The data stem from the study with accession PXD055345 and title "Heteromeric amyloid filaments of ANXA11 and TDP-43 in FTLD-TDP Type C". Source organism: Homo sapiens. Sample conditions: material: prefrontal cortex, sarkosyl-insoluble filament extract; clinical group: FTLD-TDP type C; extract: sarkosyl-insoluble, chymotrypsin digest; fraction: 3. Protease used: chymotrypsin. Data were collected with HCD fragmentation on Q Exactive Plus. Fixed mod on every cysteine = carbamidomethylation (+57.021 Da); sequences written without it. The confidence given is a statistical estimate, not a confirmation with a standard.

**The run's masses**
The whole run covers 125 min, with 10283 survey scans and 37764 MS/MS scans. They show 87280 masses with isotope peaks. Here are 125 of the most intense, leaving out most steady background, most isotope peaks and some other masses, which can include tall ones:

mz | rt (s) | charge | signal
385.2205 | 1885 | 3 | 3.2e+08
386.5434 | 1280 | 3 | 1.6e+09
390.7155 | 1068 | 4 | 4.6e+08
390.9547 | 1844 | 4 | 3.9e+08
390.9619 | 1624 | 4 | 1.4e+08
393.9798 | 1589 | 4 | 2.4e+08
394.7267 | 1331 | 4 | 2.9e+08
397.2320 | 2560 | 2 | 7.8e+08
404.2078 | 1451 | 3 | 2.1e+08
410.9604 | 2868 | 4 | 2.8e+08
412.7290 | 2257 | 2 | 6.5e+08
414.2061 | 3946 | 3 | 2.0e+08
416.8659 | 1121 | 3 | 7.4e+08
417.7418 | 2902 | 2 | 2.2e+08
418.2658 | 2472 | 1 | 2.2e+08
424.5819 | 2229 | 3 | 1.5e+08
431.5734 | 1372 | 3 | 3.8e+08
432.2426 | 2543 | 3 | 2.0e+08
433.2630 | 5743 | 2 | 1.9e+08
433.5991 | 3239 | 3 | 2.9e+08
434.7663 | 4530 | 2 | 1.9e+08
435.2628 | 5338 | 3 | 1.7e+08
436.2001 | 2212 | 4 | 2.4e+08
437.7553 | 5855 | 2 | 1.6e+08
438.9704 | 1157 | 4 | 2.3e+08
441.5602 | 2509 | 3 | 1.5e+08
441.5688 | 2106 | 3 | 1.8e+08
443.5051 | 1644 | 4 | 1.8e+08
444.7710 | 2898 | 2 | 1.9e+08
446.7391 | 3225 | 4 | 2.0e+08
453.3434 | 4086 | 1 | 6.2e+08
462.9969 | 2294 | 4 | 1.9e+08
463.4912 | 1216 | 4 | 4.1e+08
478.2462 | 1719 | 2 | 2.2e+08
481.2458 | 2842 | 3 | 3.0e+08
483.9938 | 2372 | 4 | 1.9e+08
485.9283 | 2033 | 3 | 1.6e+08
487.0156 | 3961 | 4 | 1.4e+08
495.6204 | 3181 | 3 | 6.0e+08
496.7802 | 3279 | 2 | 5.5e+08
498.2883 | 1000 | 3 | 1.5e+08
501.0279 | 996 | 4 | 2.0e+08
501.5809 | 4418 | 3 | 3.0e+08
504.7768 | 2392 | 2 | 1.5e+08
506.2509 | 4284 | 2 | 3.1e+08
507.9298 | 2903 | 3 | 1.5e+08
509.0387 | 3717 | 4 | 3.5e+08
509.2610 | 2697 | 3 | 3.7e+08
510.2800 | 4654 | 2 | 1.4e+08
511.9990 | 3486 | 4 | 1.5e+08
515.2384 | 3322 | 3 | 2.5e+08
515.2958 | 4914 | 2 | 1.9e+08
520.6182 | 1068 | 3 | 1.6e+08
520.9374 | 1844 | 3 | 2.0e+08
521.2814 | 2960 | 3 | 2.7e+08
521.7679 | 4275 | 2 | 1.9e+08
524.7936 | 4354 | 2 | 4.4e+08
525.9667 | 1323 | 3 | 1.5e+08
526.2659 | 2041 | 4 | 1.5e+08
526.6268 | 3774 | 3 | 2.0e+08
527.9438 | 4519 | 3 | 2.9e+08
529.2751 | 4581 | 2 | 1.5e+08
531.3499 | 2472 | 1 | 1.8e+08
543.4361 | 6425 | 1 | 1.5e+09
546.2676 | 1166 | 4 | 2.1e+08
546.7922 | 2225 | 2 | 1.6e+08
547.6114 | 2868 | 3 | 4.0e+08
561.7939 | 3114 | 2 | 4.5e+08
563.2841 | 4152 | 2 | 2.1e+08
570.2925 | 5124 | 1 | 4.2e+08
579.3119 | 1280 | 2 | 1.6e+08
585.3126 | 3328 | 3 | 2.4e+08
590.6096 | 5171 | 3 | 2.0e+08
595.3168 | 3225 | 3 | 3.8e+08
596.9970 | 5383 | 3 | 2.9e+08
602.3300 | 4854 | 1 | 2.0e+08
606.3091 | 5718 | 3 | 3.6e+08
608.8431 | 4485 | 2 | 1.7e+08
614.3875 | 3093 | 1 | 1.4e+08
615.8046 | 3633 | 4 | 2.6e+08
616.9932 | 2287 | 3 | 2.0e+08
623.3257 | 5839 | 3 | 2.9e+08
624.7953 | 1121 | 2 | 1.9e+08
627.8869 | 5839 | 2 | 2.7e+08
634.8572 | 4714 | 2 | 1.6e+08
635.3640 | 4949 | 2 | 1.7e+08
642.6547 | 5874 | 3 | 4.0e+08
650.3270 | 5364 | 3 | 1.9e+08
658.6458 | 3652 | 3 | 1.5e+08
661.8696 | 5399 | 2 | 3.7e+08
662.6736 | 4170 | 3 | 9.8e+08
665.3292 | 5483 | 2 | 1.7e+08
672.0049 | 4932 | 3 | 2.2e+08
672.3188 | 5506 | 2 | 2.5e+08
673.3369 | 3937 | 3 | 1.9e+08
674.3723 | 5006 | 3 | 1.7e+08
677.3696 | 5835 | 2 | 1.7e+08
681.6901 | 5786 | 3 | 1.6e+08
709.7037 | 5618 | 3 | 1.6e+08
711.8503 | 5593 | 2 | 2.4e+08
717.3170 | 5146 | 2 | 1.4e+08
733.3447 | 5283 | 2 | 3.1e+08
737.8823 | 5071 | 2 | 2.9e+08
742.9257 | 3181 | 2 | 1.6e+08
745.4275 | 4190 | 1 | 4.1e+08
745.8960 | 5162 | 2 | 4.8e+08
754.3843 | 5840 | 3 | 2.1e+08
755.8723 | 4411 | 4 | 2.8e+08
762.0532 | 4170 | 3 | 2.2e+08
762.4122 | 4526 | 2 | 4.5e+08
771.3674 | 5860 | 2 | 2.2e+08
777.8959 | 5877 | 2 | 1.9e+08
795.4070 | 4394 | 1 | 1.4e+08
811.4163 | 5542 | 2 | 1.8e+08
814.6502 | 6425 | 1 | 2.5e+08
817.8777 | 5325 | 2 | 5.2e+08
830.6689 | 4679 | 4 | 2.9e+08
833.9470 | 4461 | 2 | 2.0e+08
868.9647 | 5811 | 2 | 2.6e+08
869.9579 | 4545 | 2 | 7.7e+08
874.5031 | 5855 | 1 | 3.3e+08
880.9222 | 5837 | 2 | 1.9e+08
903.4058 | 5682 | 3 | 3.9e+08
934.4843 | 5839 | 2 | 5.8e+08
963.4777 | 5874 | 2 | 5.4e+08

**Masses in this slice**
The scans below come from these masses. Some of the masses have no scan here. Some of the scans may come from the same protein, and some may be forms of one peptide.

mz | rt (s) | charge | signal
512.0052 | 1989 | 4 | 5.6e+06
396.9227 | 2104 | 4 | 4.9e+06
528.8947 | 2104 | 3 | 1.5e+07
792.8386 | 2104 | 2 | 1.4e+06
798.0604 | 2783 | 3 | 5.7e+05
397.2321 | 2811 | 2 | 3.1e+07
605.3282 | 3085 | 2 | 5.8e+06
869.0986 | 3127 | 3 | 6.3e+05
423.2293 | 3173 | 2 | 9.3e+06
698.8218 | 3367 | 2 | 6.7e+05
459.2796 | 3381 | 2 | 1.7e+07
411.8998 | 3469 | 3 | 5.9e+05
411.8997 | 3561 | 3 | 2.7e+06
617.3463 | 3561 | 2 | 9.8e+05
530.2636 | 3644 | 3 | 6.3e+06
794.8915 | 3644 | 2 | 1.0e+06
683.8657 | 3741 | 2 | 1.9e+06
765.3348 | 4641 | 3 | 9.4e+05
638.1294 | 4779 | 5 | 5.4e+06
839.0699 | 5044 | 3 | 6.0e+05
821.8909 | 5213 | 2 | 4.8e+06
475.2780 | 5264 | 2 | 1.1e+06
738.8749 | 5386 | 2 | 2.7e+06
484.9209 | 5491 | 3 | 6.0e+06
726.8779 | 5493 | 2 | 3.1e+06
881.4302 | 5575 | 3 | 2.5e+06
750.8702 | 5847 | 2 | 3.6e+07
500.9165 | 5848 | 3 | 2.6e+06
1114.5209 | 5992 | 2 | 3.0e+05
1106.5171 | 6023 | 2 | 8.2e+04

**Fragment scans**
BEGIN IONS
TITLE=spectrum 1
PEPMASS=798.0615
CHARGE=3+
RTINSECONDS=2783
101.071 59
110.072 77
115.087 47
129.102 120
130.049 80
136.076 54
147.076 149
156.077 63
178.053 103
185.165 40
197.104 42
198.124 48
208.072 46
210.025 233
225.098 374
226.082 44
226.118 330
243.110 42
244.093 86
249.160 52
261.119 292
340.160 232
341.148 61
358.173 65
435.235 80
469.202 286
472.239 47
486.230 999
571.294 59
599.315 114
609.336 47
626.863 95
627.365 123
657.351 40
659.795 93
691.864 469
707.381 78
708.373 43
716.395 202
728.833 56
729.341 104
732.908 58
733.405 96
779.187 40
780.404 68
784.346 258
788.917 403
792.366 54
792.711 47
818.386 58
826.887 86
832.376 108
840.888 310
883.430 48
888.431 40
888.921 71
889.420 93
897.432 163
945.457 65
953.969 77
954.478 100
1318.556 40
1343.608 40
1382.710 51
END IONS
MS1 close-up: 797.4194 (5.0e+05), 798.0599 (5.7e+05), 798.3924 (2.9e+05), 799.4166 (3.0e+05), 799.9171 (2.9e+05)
Fragment assignments:
y(1) +Q 147.076
y(2) +N 261.119
y(4) +PQ 486.230
y(5) +I 599.315
b(2) +SH 225.098
b(4) +PI 435.235
b(14)++ 784.346
b(15)++ +I 840.888
b(16)++ +I 897.432
b(17)++ +I 953.969
y(1)-NH3 130.049
y(2)-H2O 243.110
y(2)-NH3 244.093
y(4)-NH3 469.202
b(15)-NH3++ 832.376
b(16)-H2O++ 888.431
b(16)-NH3++ 888.921
b(17)-NH3++ 945.457
a(2) 197.104
internal PQ-CO 198.124
internal PQ 226.118
internal PQN 340.160
imm(Q) 101.071
imm(H) 110.072
b(16)-NH3++ M+1 889.420
b(17)++ M+1 954.478
Rank 1: SHPIKNTNDANSCQIIIPQNQ
Confidence: very likely, 90%

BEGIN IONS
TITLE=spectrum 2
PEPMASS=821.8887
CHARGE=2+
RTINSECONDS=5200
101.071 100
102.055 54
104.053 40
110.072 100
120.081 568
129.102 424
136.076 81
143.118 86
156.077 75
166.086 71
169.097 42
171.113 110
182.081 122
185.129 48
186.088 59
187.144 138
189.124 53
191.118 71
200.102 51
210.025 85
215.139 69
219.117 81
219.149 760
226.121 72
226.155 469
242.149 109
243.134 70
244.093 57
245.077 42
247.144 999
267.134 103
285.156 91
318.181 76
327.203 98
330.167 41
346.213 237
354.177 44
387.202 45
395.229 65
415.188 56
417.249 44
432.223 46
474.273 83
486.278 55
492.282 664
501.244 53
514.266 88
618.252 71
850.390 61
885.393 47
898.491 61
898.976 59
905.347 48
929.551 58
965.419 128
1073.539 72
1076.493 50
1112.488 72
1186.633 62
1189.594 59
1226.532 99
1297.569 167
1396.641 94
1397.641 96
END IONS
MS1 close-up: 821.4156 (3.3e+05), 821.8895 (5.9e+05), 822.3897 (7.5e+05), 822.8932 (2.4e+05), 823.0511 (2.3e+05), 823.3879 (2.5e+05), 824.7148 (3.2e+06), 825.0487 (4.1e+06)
Fragment assignments:
y(1) +F 166.086
y(2) +T 267.134
y(3) +K 395.229
y(4) +P 492.282
y(7) +END 850.390
y(8) +D 965.419
y(9) +F 1112.488
y(10) +N 1226.532
y(11) +A 1297.569
y(12) +V 1396.641
b(2) +VF 247.144
b(3) +V 346.213
b(4) +A 417.249
y(4)-H2O 474.273
b(5)-NH3 514.266
a(2) 219.149
internal VA-CO 143.118
internal VA 171.113
internal AN 186.088
internal PK 226.155
internal EN 244.093
internal DE 245.077
internal VAN 285.156
internal FVA 318.181
internal PKT 327.203
internal FVAN 432.223
imm(E) 102.055
imm(F) 120.081
y(12) M+1 1397.641
Rank 1: VFVANFDENDPKTF
Confidence: near certain, 99%

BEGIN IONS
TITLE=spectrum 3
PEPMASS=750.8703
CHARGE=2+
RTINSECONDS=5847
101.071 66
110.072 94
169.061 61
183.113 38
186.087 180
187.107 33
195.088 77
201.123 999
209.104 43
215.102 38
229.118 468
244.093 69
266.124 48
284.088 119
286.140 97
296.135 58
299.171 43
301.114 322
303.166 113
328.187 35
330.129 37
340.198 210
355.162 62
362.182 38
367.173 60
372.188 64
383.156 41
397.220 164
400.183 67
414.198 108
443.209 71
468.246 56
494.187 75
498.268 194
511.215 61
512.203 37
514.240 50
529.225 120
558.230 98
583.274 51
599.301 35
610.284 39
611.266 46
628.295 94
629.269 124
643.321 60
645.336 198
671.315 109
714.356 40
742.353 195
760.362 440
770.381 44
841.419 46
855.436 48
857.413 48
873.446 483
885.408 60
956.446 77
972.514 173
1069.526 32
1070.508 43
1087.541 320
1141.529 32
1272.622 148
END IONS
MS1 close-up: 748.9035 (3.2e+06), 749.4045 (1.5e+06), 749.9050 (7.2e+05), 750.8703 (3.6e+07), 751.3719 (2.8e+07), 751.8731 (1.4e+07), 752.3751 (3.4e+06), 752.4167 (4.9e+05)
Fragment assignments:
y(3) +HAL 340.198
y(4) +G 397.220
y(5) +T 498.268
y(6) +F 645.336
y(7) +D 760.362
y(8) +I 873.446
y(9) +V 972.514
y(10) +D 1087.541
y(12) +GQ 1272.622
b(2) +DL 229.118
b(3) +G 286.140
b(4) +Q 414.198
b(5) +D 529.225
b(6) +V 628.295
y(8)-H2O 855.436
y(10)-H2O 1069.526
y(11)-H2O++ 599.301
b(5)-H2O 511.215
b(5)-NH3 512.203
b(6)-H2O 610.284
b(6)-NH3 611.266
a(2) 201.123
parent-NH3++ 742.353
internal GQ 186.087
internal DV-CO 187.107
internal GH 195.088
internal HA 209.104
internal DV 215.102
internal QD 244.093
internal GHA 266.124
internal TGH 296.135
internal LGQ 299.171
internal GQD 301.114
internal DVI 328.187
internal TGHA 367.173
internal GQDV 400.183
imm(Q) 101.071
imm(H) 110.072
Rank 1: DLGQDVIDFTGHAL
Confidence: near certain, 99%

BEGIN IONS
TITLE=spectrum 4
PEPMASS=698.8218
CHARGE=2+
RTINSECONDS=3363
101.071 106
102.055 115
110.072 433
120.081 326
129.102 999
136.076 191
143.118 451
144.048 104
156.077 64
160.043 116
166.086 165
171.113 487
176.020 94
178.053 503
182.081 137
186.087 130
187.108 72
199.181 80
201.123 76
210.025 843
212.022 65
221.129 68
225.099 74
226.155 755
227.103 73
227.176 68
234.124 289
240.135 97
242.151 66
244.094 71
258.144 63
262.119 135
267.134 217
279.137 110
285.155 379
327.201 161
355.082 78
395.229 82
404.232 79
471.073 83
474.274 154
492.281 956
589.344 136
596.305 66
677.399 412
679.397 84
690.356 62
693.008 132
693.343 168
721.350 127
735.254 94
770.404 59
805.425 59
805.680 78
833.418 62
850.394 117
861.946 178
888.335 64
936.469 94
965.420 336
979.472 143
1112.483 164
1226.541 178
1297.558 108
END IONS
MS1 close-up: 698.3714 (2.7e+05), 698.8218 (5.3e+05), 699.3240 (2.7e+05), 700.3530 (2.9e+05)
Against scan 2, the neutral mass is about 246.13 Da lighter. Shared peaks include scan 2's y(2), y(3), y(4), y(7), y(8), y(9), y(10) and y(11). Moved by the same mass: that scan's b(4) to 171.113 (b(2) here).
Fragment assignments:
y(1) +F 166.086
y(2) +T 267.134
y(3) +K 395.229
y(4) +P 492.281
y(6) +ND 721.350
y(7) +E 850.394
y(8) +D 965.420
y(9) +F 1112.483
y(10) +N 1226.541
y(11) +A 1297.558
b(2) +VA 171.113
b(3) +N 285.155
y(4)-H2O 474.274
b(8)-NH3 888.335
a(2) 143.118
internal PKT 327.201
imm(E) 102.055
imm(F) 120.081
Rank 1: VANFDENDPKTF
Confidence: near certain, 99%

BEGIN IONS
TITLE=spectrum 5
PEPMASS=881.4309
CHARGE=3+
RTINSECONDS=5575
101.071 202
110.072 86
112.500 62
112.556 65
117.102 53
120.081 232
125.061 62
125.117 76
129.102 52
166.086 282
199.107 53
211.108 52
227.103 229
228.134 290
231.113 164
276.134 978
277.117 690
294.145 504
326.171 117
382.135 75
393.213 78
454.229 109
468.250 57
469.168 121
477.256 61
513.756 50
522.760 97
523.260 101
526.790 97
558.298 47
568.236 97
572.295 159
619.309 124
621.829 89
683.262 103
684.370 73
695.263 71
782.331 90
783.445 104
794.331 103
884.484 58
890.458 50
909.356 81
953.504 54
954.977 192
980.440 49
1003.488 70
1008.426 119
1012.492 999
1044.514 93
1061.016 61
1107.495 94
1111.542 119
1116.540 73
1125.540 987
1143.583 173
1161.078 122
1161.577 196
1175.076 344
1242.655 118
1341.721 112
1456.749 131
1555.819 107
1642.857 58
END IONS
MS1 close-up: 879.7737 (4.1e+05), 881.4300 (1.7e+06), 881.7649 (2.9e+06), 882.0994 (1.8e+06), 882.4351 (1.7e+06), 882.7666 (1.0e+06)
Fragment assignments:
y(1) +F 166.086
y(2) +Q 294.145
y(3) +V 393.213
y(5) +PE 619.309
b(6) 684.370
b(8) +VT 884.484
b(9) +C 1044.514
b(9)++ 522.760
b(10) +V 1143.583
b(10)++ 572.295
b(11) +V 1242.655
b(11)++ 621.829
b(12) +V 1341.721
b(13) +D 1456.749
b(14) +V 1555.819
b(15) +S 1642.857
b(16)++ +H 890.458
b(17)++ +E 954.977
b(18)++ +D 1012.492
b(19)++ +P 1061.016
b(20)++ +E 1125.540
b(21)++ +V 1175.076
y(2)-H2O 276.134
y(2)-NH3 277.117
b(9)-H2O++ 513.756
b(18)-H2O++ 1003.488
b(20)-H2O++ 1116.540
internal TP 199.107
internal PE 227.103
internal VQ 228.134
internal PEV 326.171
internal HED 382.135
internal PEVQ 454.229
internal SHED 469.168
imm(Q) 101.071
imm(H) 110.072
imm(F) 120.081
b(9)++ M+1 523.260
Rank 1: ISRTPEVTCVVVDVSHEDPEVQF
Confidence: near certain, 99%

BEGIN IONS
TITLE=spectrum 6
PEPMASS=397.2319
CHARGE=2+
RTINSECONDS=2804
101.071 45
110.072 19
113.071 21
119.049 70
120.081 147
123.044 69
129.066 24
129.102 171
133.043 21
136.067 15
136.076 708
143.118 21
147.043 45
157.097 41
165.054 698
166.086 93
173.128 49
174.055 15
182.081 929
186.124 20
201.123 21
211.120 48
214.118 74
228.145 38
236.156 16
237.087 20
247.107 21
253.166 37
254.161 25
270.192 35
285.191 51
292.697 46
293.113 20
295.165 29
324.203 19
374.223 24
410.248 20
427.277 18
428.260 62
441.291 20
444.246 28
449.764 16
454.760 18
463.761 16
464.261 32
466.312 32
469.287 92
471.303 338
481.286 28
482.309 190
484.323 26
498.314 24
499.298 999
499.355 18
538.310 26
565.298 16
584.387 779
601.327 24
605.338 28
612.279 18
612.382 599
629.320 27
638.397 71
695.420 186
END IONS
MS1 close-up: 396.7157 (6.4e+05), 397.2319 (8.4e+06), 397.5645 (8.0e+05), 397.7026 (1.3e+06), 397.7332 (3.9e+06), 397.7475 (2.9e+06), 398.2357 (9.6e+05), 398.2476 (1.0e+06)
Fragment assignments:
y(1) +Y 182.081
y(2) +I 295.165
b(2) +AR 228.145
b(4) +LS 428.260
b(5) +A 499.298
b(6) +I 612.382
b(2)-NH3 211.120
b(3)-NH3 324.203
b(4)-H2O 410.248
b(5)-H2O 481.286
a(5) 471.303
a(6) 584.387
internal LS-CO 173.128
internal LS 201.123
internal RL 270.192
imm(Y) 136.076
Rank 1: ARLSAIY
Confidence: toss-up, 60%
Other contenders: ARLSALY [long shot, 10%]; other [long shot, 30%]
Likely co-fragmented peptide: VGGVPRPL (2+, m/z 397.75): b(2) 157.097, b(3) 214.118, y(4) 482.309, y(6) 638.397, y(7) 695.420

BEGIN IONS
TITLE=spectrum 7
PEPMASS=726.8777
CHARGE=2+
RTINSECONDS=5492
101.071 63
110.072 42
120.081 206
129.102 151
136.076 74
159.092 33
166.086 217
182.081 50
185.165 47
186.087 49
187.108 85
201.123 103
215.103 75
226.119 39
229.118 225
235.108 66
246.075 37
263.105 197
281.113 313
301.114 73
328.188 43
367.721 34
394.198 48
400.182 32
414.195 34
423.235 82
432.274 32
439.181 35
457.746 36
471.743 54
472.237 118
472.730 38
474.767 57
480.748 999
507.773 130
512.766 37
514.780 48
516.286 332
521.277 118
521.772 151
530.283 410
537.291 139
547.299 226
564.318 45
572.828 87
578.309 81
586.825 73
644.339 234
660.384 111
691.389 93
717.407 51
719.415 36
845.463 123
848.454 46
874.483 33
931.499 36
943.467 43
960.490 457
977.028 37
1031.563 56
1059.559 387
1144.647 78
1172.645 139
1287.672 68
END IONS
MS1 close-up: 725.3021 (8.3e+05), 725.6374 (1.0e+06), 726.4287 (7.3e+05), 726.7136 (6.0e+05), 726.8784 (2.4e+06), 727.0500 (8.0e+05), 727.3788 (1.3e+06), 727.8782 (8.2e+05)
Fragment assignments:
y(1) +F 166.086
y(2) +D 281.113
y(3) +I 394.198
b(3) +RKF 432.274
b(4) +D 547.299
b(5) +L 660.384
b(6) +G 717.407
b(7) +Q 845.463
b(7)++ 423.235
b(8) +D 960.490
b(8)++ 480.748
b(9) +V 1059.559
b(9)++ 530.283
b(10) +I 1172.645
b(10)++ 586.825
b(11) +D 1287.672
b(11)++ 644.339
y(2)-H2O 263.105
b(8)-NH3 943.467
b(8)-H2O++ 471.743
b(8)-NH3++ 472.237
b(9)-H2O++ 521.277
b(9)-NH3++ 521.772
b(10)-NH3++ 578.309
a(9) 1031.563
a(10) 1144.647
internal GQ 186.087
internal DV-CO 187.108
internal DL-CO 201.123
internal DV 215.103
internal DL 229.118
internal GQD 301.114
internal DVI 328.188
internal GQDV 400.182
internal DLGQ 414.195
imm(Q) 101.071
imm(F) 120.081
Rank 1: RKFDLGQDVIDF
Confidence: near certain, 99%

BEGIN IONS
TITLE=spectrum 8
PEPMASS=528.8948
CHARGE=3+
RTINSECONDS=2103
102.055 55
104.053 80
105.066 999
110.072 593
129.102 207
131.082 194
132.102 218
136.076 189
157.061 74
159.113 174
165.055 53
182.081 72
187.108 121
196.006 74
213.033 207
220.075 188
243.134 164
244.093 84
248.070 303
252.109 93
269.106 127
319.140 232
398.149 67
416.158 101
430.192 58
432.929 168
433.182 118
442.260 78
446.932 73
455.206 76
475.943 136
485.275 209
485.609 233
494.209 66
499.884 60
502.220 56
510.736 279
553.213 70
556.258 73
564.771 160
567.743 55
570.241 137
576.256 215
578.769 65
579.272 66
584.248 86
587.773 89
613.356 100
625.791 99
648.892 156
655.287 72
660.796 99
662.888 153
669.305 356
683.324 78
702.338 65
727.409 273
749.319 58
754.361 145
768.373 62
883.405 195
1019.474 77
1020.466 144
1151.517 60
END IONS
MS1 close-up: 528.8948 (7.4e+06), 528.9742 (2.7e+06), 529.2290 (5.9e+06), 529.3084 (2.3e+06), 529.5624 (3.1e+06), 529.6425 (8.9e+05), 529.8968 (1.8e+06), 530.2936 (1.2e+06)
Fragment assignments:
y(1) +Y 182.081
y(2) +H 319.140
y(3) +N 433.182
y(4) +H 570.241
y(5) +L 683.324
y(6) +A 754.361
y(7) +E 883.405
y(8) +H 1020.466
y(8)++ 510.736
y(9)++ +M 576.256
y(10)++ +V 625.791
y(11)++ +S 669.305
y(12)++ +C 749.319
y(12)+++ 499.884
b(2) +SC 248.070
b(7)++ 416.158
y(4)-NH3 553.213
y(8)-NH3++ 502.220
y(11)-NH3++ 660.796
b(10)-H2O++ 567.743
a(2) 220.075
internal SV-CO 159.113
internal SV 187.108
internal HN 252.109
internal MH 269.106
internal MHE 398.149
internal SVMH 455.206
imm(E) 102.055
imm(M) 104.053
imm(H) 110.072
imm(Y) 136.076
Rank 1: SCSVMHEALHNHY
Confidence: near certain, 99%

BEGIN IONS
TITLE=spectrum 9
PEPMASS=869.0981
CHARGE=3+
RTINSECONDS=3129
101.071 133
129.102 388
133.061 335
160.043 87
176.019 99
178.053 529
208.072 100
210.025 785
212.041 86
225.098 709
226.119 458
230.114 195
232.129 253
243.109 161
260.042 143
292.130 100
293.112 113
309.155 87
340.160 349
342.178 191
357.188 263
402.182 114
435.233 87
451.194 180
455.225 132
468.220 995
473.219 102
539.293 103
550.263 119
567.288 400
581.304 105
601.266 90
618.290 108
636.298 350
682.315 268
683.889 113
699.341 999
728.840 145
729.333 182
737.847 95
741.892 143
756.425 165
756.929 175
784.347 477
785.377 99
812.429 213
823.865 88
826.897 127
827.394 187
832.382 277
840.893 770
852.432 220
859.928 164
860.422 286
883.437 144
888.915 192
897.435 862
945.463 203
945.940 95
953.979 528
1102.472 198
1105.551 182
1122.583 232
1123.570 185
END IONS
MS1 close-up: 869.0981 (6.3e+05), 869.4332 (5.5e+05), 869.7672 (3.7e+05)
Against scan 1, this peptide measures about 213.11 Da heavier. Shared peaks include scan 1's b(2), b(4), b(14)++, b(15)++, b(16)++ and b(17)++. Shifted by that mass: scan 1's y(4) to 699.341 (y(6) here), y(5) to 812.429 (y(7) here).
Fragment assignments:
y(1) +N 133.061
y(2) +V 232.129
y(6) 699.341
y(7) +I 812.429
b(2) +SH 225.098
b(4) +PI 435.233
b(14)++ 784.347
b(15)++ +I 840.893
b(16)++ +I 897.435
b(17)++ +I 953.979
y(3)-H2O 342.178
y(6)-NH3 682.315
b(15)-NH3++ 832.382
b(16)-NH3++ 888.915
b(17)-NH3++ 945.463
internal PQN 340.160
internal CQI 402.182
internal PQNQ 468.220
internal PQNQV 567.288
imm(Q) 101.071
Rank 1: SHPIKNTNDANSCQIIIPQNQVN
Confidence: very likely, 90%

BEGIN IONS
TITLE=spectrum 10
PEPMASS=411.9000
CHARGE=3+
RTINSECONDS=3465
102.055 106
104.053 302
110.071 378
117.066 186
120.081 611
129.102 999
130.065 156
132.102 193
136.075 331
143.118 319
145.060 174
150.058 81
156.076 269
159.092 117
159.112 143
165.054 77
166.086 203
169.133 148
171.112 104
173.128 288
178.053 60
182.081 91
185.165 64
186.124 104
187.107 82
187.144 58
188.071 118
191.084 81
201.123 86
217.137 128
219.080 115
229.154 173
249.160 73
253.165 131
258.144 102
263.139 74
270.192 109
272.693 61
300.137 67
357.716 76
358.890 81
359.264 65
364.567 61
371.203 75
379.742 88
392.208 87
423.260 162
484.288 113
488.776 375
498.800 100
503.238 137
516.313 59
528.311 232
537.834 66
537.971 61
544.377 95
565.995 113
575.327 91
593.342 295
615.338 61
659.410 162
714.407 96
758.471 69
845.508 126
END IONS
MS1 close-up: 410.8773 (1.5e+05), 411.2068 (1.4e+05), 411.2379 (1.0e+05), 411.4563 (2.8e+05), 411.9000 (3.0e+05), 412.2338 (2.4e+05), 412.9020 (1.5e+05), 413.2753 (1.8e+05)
Fragment assignments:
y(1) +L 132.102
y(3) +KV 359.264
y(5) +GK 544.377
y(5)++ 272.693
y(6) +N(deam) 659.410
y(7) +V 758.471
y(7)++ 379.742
y(8) +S 845.508
y(8)++ 423.260
y(9)++ +M 488.776
b(2) +SG 145.060
b(3) +I 258.144
a(2) 117.066
imm(M) 104.053
Rank 1: SGIMSVN(deam)GKKVL
Confidence: near certain, 99%

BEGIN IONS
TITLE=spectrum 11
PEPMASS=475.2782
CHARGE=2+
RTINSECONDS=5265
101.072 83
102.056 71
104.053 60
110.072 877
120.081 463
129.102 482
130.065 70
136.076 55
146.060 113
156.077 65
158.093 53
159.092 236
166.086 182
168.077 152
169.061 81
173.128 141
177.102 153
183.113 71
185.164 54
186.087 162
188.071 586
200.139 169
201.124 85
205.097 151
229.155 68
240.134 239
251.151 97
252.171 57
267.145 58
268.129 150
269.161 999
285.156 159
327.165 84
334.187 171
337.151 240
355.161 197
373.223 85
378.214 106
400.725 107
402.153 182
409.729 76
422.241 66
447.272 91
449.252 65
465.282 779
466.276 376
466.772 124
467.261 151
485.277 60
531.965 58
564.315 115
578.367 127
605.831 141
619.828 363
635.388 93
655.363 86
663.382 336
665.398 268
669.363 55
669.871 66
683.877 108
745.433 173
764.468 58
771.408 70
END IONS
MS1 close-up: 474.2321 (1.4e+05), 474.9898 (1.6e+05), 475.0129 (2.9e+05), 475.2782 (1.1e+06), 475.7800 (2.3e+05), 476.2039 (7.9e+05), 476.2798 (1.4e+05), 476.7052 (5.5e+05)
Fragment assignments:
y(2) +HL 269.161
y(4) +PV 465.282
y(5) +L 578.367
y(6) +S 665.398
y(7) +V 764.468
b(2) +QG 186.087
b(3) +V 285.156
b(5) +SL 485.277
b(8)++ +PVH 409.729
y(2)-H2O 251.151
y(4)-H2O 447.272
b(2)-H2O 168.077
b(2)-NH3 169.061
b(3)-H2O 267.145
b(3)-NH3 268.129
b(4)-NH3 355.161
b(5)-H2O 467.261
b(6)-H2O 564.315
b(7)-H2O 663.382
b(8)-H2O++ 400.725
a(1) 101.072
a(2) 158.093
parent-H2O++ 466.276
internal SL-CO 173.128
internal SL-H2O 183.113
internal SL 201.124
internal PVH 334.187
imm(H) 110.072
Rank 1: QGVSLPVHL
Confidence: near certain, 99%

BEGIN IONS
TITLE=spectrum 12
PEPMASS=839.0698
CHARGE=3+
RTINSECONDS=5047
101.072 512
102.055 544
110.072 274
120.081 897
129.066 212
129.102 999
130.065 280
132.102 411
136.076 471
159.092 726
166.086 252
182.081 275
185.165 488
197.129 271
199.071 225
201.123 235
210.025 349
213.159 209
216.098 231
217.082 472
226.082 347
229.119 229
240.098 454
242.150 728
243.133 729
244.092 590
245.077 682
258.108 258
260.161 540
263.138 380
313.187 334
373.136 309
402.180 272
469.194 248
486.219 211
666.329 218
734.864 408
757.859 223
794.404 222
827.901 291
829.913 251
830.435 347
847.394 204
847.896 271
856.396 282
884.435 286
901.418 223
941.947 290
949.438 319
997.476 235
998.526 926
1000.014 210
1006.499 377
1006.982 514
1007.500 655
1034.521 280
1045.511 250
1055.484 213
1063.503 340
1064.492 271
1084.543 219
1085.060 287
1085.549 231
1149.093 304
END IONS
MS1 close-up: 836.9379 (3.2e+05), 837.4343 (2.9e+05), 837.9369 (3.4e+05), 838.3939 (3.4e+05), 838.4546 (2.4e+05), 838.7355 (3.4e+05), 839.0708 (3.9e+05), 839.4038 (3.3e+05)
Fragment assignments:
y(1) +L 132.102
y(2) +Q 260.161
b(2) +EN 244.092
b(13)++ 734.864
b(15)++ +DQ 856.396
b(16)++ +W 949.438
b(18)++ +LD 1063.503
y(2)-H2O 242.150
y(2)-NH3 243.133
y(4)-H2O 486.219
b(2)-H2O 226.082
b(15)-H2O++ 847.394
b(15)-NH3++ 847.896
b(17)-NH3++ 997.476
a(1) 102.055
a(2) 216.098
internal PSK 313.187
internal DEQ 373.136
imm(Q) 101.072
imm(W) 159.092
Rank 1: ENPSKCPSLKQAQDQWLDEQL at M+1
Confidence: very likely, 90%

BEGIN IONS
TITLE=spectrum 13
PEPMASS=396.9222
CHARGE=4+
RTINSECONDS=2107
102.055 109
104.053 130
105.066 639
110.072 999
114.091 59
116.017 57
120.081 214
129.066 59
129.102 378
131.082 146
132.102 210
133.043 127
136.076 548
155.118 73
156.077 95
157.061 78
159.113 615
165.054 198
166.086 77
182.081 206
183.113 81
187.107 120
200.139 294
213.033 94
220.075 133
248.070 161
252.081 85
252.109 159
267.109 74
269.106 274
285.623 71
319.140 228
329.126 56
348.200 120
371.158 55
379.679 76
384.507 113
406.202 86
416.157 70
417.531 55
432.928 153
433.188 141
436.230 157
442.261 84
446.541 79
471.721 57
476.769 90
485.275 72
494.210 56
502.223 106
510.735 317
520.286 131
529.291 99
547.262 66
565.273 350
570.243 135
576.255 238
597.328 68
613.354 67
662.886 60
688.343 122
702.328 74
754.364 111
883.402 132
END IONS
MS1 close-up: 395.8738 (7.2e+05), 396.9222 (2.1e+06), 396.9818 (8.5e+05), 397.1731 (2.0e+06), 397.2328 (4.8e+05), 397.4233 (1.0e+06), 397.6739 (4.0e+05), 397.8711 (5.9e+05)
The same neutral mass as scan 8, at another charge and at about the same time. The peaks in common include that scan's y(1), y(2), y(3), y(4), y(6), y(7), y(8)++ and y(9)++.
Fragment assignments:
y(1) +Y 182.081
y(2) +H 319.140
y(3) +N 433.188
y(4) +H 570.243
y(4)++ 285.623
y(6) +AL 754.364
y(7) +E 883.402
y(8)++ +H 510.735
y(9)++ +M 576.255
y(9)+++ 384.507
y(10)+++ +V 417.531
y(11)+++ +S 446.541
b(2) +SC 248.070
b(7)++ 416.157
y(8)-NH3++ 502.223
a(2) 220.075
internal ALHN 436.230
imm(E) 102.055
imm(M) 104.053
imm(H) 110.072
imm(C(cam)) 133.043
imm(Y) 136.076
Rank 1: SCSVMHEALHNHY
Confidence: near certain, 99%

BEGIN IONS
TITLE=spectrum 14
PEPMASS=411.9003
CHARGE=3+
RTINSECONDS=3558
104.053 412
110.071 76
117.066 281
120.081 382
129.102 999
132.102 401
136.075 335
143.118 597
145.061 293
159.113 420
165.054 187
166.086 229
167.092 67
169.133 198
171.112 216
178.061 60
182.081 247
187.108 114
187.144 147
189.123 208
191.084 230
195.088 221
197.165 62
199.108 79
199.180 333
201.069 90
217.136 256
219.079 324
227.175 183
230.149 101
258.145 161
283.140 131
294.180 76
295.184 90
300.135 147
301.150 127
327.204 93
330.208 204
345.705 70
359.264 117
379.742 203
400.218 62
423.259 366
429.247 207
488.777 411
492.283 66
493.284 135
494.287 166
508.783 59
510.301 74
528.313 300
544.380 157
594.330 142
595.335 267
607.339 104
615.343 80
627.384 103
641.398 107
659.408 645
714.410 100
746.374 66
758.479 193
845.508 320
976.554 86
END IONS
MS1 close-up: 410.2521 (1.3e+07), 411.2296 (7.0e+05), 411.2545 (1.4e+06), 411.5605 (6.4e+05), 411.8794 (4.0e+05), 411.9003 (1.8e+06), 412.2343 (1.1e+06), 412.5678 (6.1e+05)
The same precursor as scan 10, but 2 min later. Shared peaks include that scan's y(3), y(5), y(6), y(7), y(7)++, y(8), y(8)++ and y(9)++.
Fragment assignments:
y(1) +L 132.102
y(3) +KV 359.264
y(5) +GK 544.380
y(6) +N(deam) 659.408
y(6)++ 330.208
y(7) +V 758.479
y(7)++ 379.742
y(8) +S 845.508
y(8)++ 423.259
y(9) +M 976.554
y(9)++ 488.777
b(2) +SG 145.061
b(3) +I 258.145
a(2) 117.066
a(3) 230.149
internal N(deam)GK 301.150
internal VN(deam)GK 400.218
internal N(deam)GKK 429.247
imm(M) 104.053
Rank 1: SGIMSVN(deam)GKKVL
Confidence: near certain, 99%

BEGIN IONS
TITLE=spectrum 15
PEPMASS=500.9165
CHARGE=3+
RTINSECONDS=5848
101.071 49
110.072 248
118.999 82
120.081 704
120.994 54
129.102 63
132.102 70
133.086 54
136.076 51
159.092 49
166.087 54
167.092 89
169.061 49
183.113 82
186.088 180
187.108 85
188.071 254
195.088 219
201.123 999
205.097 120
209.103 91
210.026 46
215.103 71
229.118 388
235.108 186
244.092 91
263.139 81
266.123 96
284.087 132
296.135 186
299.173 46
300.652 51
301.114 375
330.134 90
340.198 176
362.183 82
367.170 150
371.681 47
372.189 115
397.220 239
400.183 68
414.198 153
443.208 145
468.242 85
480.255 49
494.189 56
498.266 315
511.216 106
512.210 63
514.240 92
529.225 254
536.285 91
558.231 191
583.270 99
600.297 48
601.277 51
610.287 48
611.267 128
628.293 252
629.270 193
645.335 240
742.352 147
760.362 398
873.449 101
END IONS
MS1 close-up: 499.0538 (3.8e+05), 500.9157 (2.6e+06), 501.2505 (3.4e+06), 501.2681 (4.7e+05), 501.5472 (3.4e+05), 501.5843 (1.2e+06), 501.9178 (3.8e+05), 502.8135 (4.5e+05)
The same neutral mass as scan 3, in a different charge state and at about the same time. The peaks in common include that scan's b(5), b(6), y(3), y(4), y(5), y(6), y(7) and y(8).
Fragment assignments:
y(1) +L 132.102
y(3) +HA 340.198
y(4) +G 397.220
y(5) +T 498.266
y(6) +F 645.335
y(7) +D 760.362
y(8) +I 873.449
b(2) +DL 229.118
b(4) +GQ 414.198
b(5) +D 529.225
b(6) +V 628.293
y(5)-H2O 480.255
y(7)-H2O 742.352
y(7)-H2O++ 371.681
b(5)-H2O 511.216
b(6)-H2O 610.287
b(6)-NH3 611.267
a(2) 201.123
a(6) 600.297
internal GH-CO 167.092
internal GQ 186.088
internal DV-CO 187.108
internal GH 195.088
internal HA 209.103
internal DV 215.103
internal QD 244.092
internal GHA 266.123
internal TGH 296.135
internal LGQ 299.173
internal GQD 301.114
internal TGHA 367.170
internal GQDV 400.183
imm(Q) 101.071
imm(H) 110.072
imm(F) 120.081
Rank 1: DLGQDVIDFTGHAL
Confidence: near certain, 99%

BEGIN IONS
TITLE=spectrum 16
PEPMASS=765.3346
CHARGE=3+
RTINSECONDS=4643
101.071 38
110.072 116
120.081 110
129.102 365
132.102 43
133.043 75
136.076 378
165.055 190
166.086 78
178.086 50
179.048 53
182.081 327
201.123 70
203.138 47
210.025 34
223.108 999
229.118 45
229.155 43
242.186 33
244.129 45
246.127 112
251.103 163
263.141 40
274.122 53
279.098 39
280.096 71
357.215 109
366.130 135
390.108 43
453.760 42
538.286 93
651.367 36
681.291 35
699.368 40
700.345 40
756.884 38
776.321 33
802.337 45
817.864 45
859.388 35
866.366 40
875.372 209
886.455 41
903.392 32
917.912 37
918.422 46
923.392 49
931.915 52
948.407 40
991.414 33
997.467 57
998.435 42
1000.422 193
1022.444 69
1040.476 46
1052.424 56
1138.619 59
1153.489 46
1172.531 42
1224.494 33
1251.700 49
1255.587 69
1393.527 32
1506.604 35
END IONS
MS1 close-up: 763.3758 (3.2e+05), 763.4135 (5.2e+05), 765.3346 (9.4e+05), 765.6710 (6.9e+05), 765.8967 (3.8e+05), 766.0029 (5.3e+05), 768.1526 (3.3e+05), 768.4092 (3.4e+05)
Fragment assignments:
y(1) +Y 182.081
y(4) +KDI 538.286
y(5) +I 651.367
y(8) +CND 1040.476
y(17)++ 1022.444
b(2) +SY 251.103
b(3) +D 366.130
b(7) 776.321
b(8) +F 923.392
b(9) +E 1052.424
b(10) +T 1153.489
b(17)++ 1000.422
b(17)-H2O++ 991.414
a(2) 223.108
internal DI-CO 201.123
internal DI 229.118
internal IK 242.186
internal KD 244.129
internal YD 279.098
internal DIK 357.215
internal CND 390.108
imm(H) 110.072
imm(F) 120.081
imm(C(cam)) 133.043
imm(Y) 136.076
Rank 1: SYDATTHFETTCNDIKDIY
Confidence: near certain, 99%

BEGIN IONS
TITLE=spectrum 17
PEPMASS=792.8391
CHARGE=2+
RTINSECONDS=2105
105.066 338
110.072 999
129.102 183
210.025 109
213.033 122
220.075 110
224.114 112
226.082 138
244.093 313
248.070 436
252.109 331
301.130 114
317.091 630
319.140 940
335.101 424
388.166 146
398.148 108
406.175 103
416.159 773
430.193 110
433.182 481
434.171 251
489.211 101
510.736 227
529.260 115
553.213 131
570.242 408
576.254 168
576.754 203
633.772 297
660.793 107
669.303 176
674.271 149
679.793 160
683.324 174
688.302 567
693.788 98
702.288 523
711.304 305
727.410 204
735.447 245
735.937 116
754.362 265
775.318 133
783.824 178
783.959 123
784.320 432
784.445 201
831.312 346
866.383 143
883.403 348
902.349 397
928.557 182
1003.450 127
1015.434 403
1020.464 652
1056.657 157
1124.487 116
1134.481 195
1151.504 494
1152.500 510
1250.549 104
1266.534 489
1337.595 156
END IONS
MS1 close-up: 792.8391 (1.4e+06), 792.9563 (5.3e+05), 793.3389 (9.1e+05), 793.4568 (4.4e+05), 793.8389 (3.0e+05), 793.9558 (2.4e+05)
Same neutral mass as scan 8, in a different charge state and at about the same time. Recurring here: that scan's y(4), y(5), y(6), y(7), y(8), y(8)++, y(9)++ and y(11)++.
Fragment assignments:
y(2) +HY 319.140
y(3) +N 433.182
y(4) +H 570.242
y(5) +L 683.324
y(6) +A 754.362
y(7) +E 883.403
y(8) +H 1020.464
y(8)++ 510.736
y(9) +M 1151.504
y(9)++ 576.254
y(11) +SV 1337.595
y(11)++ 669.303
b(2) +SC 248.070
b(3) +S 335.101
b(4) +V 434.171
b(7) +MHE 831.312
b(7)++ 416.159
b(8) +A 902.349
b(9) +L 1015.434
b(10) +H 1152.500
b(10)++ 576.754
b(11) +N 1266.534
b(11)++ 633.772
y(2)-H2O 301.130
y(4)-NH3 553.213
y(7)-NH3 866.383
y(11)-NH3++ 660.793
b(3)-H2O 317.091
b(10)-H2O 1134.481
b(12)-NH3++ 693.788
a(2) 220.075
a(4) 406.175
parent-H2O++ 783.824
parent-NH3++ 784.320
internal HN-CO 224.114
internal HN 252.109
internal MHE 398.148
imm(H) 110.072
Rank 1: SCSVMHEALHNHY
Confidence: near certain, 99%

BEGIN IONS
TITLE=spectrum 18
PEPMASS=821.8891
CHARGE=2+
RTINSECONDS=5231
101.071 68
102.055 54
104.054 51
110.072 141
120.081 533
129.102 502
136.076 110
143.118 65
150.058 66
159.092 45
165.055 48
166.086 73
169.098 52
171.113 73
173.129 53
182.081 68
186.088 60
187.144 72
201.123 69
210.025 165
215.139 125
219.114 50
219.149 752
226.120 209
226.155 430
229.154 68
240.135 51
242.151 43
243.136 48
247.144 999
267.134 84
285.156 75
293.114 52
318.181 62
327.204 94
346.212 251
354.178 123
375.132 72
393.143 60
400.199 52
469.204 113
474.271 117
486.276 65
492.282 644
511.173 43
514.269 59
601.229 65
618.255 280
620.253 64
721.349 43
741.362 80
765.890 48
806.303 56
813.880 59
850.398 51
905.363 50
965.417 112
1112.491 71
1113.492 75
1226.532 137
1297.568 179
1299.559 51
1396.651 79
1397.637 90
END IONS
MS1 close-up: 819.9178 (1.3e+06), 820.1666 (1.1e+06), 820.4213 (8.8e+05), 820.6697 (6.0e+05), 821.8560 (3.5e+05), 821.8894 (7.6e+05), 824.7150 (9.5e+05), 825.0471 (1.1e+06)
Same precursor as scan 2. Shared peaks include scan 2's y(1), y(2), y(4), y(7), y(8), y(9), y(10) and y(11).
Fragment assignments:
y(1) +F 166.086
y(2) +T 267.134
y(4) +PK 492.282
y(6) +ND 721.349
y(7) +E 850.398
y(8) +D 965.417
y(9) +F 1112.491
y(10) +N 1226.532
y(11) +A 1297.568
b(2) +VF 247.144
b(3) +V 346.212
y(4)-H2O 474.271
b(5)-NH3 514.269
a(2) 219.149
internal VA-CO 143.118
internal VA 171.113
internal AN 186.088
internal PK 226.155
internal VAN 285.156
internal FVA 318.181
internal PKT 327.204
imm(E) 102.055
imm(F) 120.081
y(9) M+1 1113.492
Rank 1: VFVANFDENDPKTF
Confidence: near certain, 99%

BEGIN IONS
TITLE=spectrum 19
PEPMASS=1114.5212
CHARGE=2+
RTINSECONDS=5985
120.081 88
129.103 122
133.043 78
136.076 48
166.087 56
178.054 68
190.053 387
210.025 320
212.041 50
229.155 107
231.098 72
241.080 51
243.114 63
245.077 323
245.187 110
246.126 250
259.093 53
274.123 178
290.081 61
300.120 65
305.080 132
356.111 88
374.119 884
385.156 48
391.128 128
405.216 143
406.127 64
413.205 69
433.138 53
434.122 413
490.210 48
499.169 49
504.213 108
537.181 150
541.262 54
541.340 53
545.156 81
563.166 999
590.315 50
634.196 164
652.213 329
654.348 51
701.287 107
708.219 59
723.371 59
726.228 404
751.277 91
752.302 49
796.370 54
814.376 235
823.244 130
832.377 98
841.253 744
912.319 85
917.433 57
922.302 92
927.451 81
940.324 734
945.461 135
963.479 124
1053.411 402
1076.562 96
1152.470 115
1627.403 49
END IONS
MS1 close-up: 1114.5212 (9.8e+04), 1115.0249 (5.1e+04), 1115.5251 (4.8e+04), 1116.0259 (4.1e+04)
Fragment assignments:
y(2) +IL 245.187
y(3) +C 405.216
y(9) 963.479
y(10) +L 1076.562
b(1) +(ac)-M(ox) 190.053
b(2) +D 305.080
b(3) +E 434.122
b(4) +E 563.166
b(5) +Y 726.228
b(6) +D 841.253
b(7) +V 940.324
b(8) +I 1053.411
b(9) +V 1152.470
y(9)-H2O 945.461
b(2)-CH4SO 241.080
b(4)-CH4SO 499.169
b(4)-H2O 545.156
b(5)-H2O 708.219
b(6)-H2O 823.244
a(3) 406.127
internal TE 231.098
internal DE 245.077
internal CI-CO 246.126
internal EE 259.093
internal CI 274.123
internal EC 290.081
internal DEE-H2O 356.111
internal DEE 374.119
internal TEC 391.128
internal LTEC 504.213
internal DEEY 537.181
imm(C(cam)) 133.043
imm(Y) 136.076
Rank 1: (ac)-M(ox)DEEYDVIVLGTGLTECIL
Confidence: near certain, 99%

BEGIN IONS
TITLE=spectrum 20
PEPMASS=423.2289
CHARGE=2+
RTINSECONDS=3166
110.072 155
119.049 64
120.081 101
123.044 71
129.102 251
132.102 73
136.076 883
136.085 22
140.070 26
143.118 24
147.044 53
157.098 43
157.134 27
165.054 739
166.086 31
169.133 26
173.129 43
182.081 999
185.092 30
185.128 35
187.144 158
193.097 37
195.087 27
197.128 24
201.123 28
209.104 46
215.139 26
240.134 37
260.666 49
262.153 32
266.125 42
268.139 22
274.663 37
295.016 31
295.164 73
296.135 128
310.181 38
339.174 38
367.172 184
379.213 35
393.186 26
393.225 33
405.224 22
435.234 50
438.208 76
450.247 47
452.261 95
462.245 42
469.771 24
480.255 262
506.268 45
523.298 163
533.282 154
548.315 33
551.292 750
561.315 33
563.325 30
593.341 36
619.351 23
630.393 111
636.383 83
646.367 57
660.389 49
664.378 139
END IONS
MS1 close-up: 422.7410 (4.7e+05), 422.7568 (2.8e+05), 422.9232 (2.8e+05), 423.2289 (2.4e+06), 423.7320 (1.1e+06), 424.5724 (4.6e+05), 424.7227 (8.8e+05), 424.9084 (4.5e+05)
Fragment assignments:
y(1) +Y 182.081
y(2) +L 295.164
b(3) +TGH 296.135
b(4) +A 367.172
b(5) +L 480.255
b(6) +A 551.292
b(7) +L 664.378
b(5)-H2O 462.245
b(6)-H2O 533.282
b(7)-H2O 646.367
a(3) 268.139
a(4) 339.174
a(5) 452.261
a(6) 523.298
a(7) 636.383
internal AL-CO 157.134
internal AL 185.128
internal GH 195.087
internal HA 209.104
internal GHA 266.125
internal HALA 393.225
imm(H) 110.072
imm(Y) 136.076
Rank 1: TGHALALY
Confidence: near certain, 99%

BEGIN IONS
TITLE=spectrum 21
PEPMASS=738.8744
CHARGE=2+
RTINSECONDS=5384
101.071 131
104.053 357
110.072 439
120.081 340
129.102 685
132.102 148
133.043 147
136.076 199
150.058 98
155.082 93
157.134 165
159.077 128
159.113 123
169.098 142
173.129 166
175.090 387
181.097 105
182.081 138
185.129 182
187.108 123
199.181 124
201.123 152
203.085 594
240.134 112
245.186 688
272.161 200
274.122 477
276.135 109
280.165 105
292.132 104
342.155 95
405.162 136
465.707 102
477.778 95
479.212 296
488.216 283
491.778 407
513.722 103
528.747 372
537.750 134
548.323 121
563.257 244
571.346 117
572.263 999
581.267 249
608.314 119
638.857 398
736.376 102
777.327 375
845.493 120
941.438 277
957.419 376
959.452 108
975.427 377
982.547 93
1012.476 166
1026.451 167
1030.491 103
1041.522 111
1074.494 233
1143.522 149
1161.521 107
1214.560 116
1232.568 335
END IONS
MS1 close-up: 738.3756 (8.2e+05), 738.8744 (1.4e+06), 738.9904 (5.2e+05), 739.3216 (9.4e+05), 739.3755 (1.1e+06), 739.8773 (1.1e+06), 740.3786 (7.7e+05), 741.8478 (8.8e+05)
Fragment assignments:
y(1) +L 132.102
y(2) +L 245.186
b(2) +MA 203.085
b(3) +A 274.122
b(4) +M 405.162
b(7) +KED 777.327
b(9) +PT 975.427
b(9)++ 488.216
b(10) +V 1074.494
b(10)++ 537.750
b(11) +S 1161.521
b(11)++ 581.267
b(12) +A 1232.568
b(9)-H2O 957.419
b(9)-H2O++ 479.212
b(10)-H2O++ 528.747
b(11)-H2O 1143.522
b(11)-H2O++ 572.263
b(12)-H2O 1214.560
a(2) 175.090
internal AL-CO 157.134
internal SA 159.077
internal VS-CO 159.113
internal VS-H2O 169.098
internal TV-CO 173.129
internal AL 185.129
internal VS 187.108
internal TV 201.123
internal SAL 272.161
imm(M) 104.053
Rank 1: MAAMKEDPTVSALL
Confidence: near certain, 99%

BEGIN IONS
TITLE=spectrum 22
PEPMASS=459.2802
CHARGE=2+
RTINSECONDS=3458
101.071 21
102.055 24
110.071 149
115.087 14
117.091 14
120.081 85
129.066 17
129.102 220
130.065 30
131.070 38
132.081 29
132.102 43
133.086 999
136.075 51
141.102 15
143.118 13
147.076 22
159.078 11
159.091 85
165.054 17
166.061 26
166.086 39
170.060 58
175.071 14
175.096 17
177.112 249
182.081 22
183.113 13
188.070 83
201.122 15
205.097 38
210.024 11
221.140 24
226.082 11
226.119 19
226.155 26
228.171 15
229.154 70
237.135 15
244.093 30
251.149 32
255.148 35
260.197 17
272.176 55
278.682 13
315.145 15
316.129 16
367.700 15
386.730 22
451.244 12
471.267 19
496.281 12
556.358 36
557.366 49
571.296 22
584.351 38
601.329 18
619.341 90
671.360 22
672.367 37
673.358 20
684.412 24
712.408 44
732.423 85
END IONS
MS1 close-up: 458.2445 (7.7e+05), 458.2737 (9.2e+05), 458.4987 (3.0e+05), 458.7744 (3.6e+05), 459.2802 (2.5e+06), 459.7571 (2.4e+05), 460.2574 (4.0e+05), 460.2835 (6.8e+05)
Fragment assignments:
y(1) +L 132.102
y(6) 732.423
b(6) 673.358
Rank 1: KGMDKILL
Confidence: long shot, 35%
Other contenders: other [likely, 65%]

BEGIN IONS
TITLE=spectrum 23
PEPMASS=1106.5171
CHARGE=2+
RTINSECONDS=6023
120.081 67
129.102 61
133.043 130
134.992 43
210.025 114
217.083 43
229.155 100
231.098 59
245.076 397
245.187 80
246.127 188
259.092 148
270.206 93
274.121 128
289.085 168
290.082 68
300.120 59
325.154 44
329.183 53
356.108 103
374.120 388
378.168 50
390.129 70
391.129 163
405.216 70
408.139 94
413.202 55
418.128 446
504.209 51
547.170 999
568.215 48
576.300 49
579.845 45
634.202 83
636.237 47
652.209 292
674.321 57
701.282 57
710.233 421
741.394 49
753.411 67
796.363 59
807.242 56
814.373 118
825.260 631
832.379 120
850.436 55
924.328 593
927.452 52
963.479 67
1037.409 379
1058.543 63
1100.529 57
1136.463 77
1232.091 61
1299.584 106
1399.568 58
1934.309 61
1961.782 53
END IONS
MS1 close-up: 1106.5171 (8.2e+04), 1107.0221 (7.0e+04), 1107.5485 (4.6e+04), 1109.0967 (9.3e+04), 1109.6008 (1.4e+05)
Compared with scan 19, the neutral mass is about 16.01 Da lighter. The peaks in common include scan 19's y(2), y(3) and y(9). Shifted by that mass: that scan's b(4) to 547.170, b(5) to 710.233, b(6) to 825.260, b(7) to 924.328, b(8) to 1037.409.
Fragment assignments:
y(2) +IL 245.187
y(3) +C 405.216
y(9) 963.479
b(2) +(ac)-MD 289.085
b(3) +E 418.128
b(4) +E 547.170
b(5) +Y 710.233
b(6) +D 825.260
b(7) +V 924.328
b(8) +I 1037.409
b(6)-H2O 807.242
a(3) 390.129
internal DE-CO 217.083
internal TE 231.098
internal DE 245.076
internal CI-CO 246.127
internal EE 259.092
internal CI 274.121
internal EC 290.082
internal LGTG 329.183
internal DEE-H2O 356.108
internal DEE 374.120
internal YDV 378.168
internal TEC 391.129
internal EYD 408.139
internal LTEC 504.209
imm(C(cam)) 133.043
Rank 1: (ac)-MDEEYDVIVLGTGLTECIL
Confidence: very likely, 90%

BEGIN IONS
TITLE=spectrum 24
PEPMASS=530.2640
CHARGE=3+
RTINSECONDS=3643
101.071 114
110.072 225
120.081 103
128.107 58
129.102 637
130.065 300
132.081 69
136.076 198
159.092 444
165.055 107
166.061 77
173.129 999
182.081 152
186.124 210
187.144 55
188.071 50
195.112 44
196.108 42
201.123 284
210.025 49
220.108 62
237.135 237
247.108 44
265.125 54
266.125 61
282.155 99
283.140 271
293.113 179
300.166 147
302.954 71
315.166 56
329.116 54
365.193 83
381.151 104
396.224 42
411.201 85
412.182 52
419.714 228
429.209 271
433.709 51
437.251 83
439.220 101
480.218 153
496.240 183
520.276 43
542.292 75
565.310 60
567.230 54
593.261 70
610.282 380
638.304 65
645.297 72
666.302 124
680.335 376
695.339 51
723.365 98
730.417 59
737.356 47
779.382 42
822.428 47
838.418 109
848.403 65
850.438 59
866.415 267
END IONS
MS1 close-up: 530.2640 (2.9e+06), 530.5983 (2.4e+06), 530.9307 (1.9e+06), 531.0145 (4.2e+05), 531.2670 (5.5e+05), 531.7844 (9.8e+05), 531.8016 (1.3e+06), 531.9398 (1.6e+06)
Fragment assignments:
y(1) +Y 182.081
y(3) +KE 439.220
y(4) +G 496.240
y(5) +N 610.282
y(6) +L 723.365
y(10)++ 645.297
b(2) +TV 201.123
b(4) +VH 437.251
b(5) +Q 565.310
b(6) +D 680.335
b(7) +W 866.415
b(7)++ 433.709
y(2)-H2O 293.113
y(5)-NH3 593.261
b(7)-H2O 848.403
a(2) 173.129
a(7) 838.418
internal GK 186.124
internal VH 237.135
internal HQ 266.125
internal NGK 300.166
internal GKE 315.166
internal VHQ 365.193
internal HQD 381.151
internal NGKE 429.209
internal VHQD 480.218
internal HQDW 567.230
imm(Q) 101.071
imm(H) 110.072
imm(Y) 136.076
imm(W) 159.092
Rank 1: TVVHQDWLNGKEY
Confidence: near certain, 99%

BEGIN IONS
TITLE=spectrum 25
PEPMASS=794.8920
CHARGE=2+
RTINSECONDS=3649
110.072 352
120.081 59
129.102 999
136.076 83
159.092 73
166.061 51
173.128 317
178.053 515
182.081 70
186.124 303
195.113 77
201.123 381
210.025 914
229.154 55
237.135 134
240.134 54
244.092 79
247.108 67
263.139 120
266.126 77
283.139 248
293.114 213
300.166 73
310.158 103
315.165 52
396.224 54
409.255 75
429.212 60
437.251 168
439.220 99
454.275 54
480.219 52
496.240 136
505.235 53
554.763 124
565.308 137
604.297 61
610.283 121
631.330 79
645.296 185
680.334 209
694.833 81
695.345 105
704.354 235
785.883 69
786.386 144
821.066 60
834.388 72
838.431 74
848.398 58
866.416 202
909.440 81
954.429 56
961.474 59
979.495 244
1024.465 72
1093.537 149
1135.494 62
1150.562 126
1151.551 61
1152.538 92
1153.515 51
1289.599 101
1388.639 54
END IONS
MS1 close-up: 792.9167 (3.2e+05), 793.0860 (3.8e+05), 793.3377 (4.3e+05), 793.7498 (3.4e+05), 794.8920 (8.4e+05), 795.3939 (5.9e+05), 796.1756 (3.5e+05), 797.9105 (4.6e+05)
The same neutral mass as scan 24, at another charge and at about the same time. The peaks in common include scan 24's b(5), b(6), b(7), y(1), y(3), y(4), y(5) and y(10)++.
Fragment assignments:
y(1) +Y 182.081
y(3) +KE 439.220
y(4) +G 496.240
y(5) +N 610.283
y(7) +WL 909.440
y(8) +D 1024.465
y(9) +Q 1152.538
y(10) +H 1289.599
y(10)++ 645.296
y(11)++ +V 694.833
b(2) +TV 201.123
b(4) +VH 437.251
b(5) +Q 565.308
b(6) +D 680.334
b(7) +W 866.416
b(8) +L 979.495
b(9) +N 1093.537
b(10) +G 1150.562
b(12)++ +KE 704.354
y(2)-H2O 293.114
y(9)-NH3 1135.494
b(7)-H2O 848.398
b(12)-H2O++ 695.345
a(2) 173.128
a(4) 409.255
parent-H2O++ 785.883
parent-NH3++ 786.386
internal GK 186.124
internal VH 237.135
internal QD 244.092
internal HQ 266.126
internal NGK 300.166
internal GKE 315.165
internal NGKE 429.212
internal VHQD 480.219
imm(H) 110.072
imm(Y) 136.076
imm(W) 159.092
Rank 1: TVVHQDWLNGKEY
Confidence: near certain, 99%

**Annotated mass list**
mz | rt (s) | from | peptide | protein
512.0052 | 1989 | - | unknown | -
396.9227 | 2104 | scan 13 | SCSVMHEALHNHY | IGHG2 (or a close relative)
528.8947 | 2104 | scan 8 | SCSVMHEALHNHY | IGHG2 (or a close relative)
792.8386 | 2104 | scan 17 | SCSVMHEALHNHY | IGHG2 (or a close relative)
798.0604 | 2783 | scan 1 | SHPIKNTNDANSCQIIIPQNQ | GDI1 (or a close relative)
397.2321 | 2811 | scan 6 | ARLSAIY (uncertain) | GDI1 (or a close relative), if the peptide is right
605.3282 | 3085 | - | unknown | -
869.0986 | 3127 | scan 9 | SHPIKNTNDANSCQIIIPQNQVN | GDI1 (or a close relative)
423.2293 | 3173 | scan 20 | TGHALALY | GDI1 (or a close relative)
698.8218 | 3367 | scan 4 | VANFDENDPKTF | GDI1
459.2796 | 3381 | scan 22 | KGMDKILL (only a guess) | -
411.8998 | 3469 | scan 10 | SGIMSVN(deam)GKKVL | GDI1 (or a close relative)
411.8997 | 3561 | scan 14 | SGIMSVN(deam)GKKVL | GDI1 (or a close relative)
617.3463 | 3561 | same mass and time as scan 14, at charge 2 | SGIMSVN(deam)GKKVL | GDI1 (or a close relative)
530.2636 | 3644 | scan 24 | TVVHQDWLNGKEY | IGHG2
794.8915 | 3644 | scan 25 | TVVHQDWLNGKEY | IGHG2
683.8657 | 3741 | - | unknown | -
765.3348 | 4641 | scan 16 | SYDATTHFETTCNDIKDIY | GDI1
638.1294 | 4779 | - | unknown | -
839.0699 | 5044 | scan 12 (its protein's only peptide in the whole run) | ENPSKCPSLKQAQDQWLDEQL at M+1 | CPPED1 (rests on one peptide)
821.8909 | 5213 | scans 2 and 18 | VFVANFDENDPKTF | GDI1
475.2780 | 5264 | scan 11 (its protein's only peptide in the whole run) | QGVSLPVHL | MRPL39 (rests on one peptide)
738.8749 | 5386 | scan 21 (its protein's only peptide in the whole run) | MAAMKEDPTVSALL | GSTO1 (rests on one peptide)
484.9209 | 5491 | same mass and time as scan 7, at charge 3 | RKFDLGQDVIDF | GDI1
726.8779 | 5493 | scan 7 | RKFDLGQDVIDF | GDI1
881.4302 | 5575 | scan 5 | ISRTPEVTCVVVDVSHEDPEVQF | IGHG2 (or a close relative)
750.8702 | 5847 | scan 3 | DLGQDVIDFTGHAL | GDI1 (or a close relative)
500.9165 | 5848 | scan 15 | DLGQDVIDFTGHAL | GDI1 (or a close relative)
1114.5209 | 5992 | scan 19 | (ac)-M(ox)DEEYDVIVLGTGLTECIL | GDI1
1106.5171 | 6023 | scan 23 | (ac)-MDEEYDVIVLGTGLTECIL | GDI1

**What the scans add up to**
- Scans 1, 2, 3, 4, 7, 9, 10, 14, 15, 16, 18, 19, 20 and 23: 10 peptides of Rab GDP dissociation inhibitor alpha (GDI1, P31150). These scans cover residues 1-31, 145-158, 173-192, 305-327 and 403-421 of its 447 residues. 5 of the peptides could also come from a close relative. Scan 6 may belong here too.
- Scans 5, 8, 13, 17, 24 and 25: 3 peptides of Immunoglobulin heavy constant gamma 2 (IGHG2, P01859). These scans cover residues 132-154, 186-198 and 303-315 of its 395 residues. 2 of the peptides could also come from a close relative.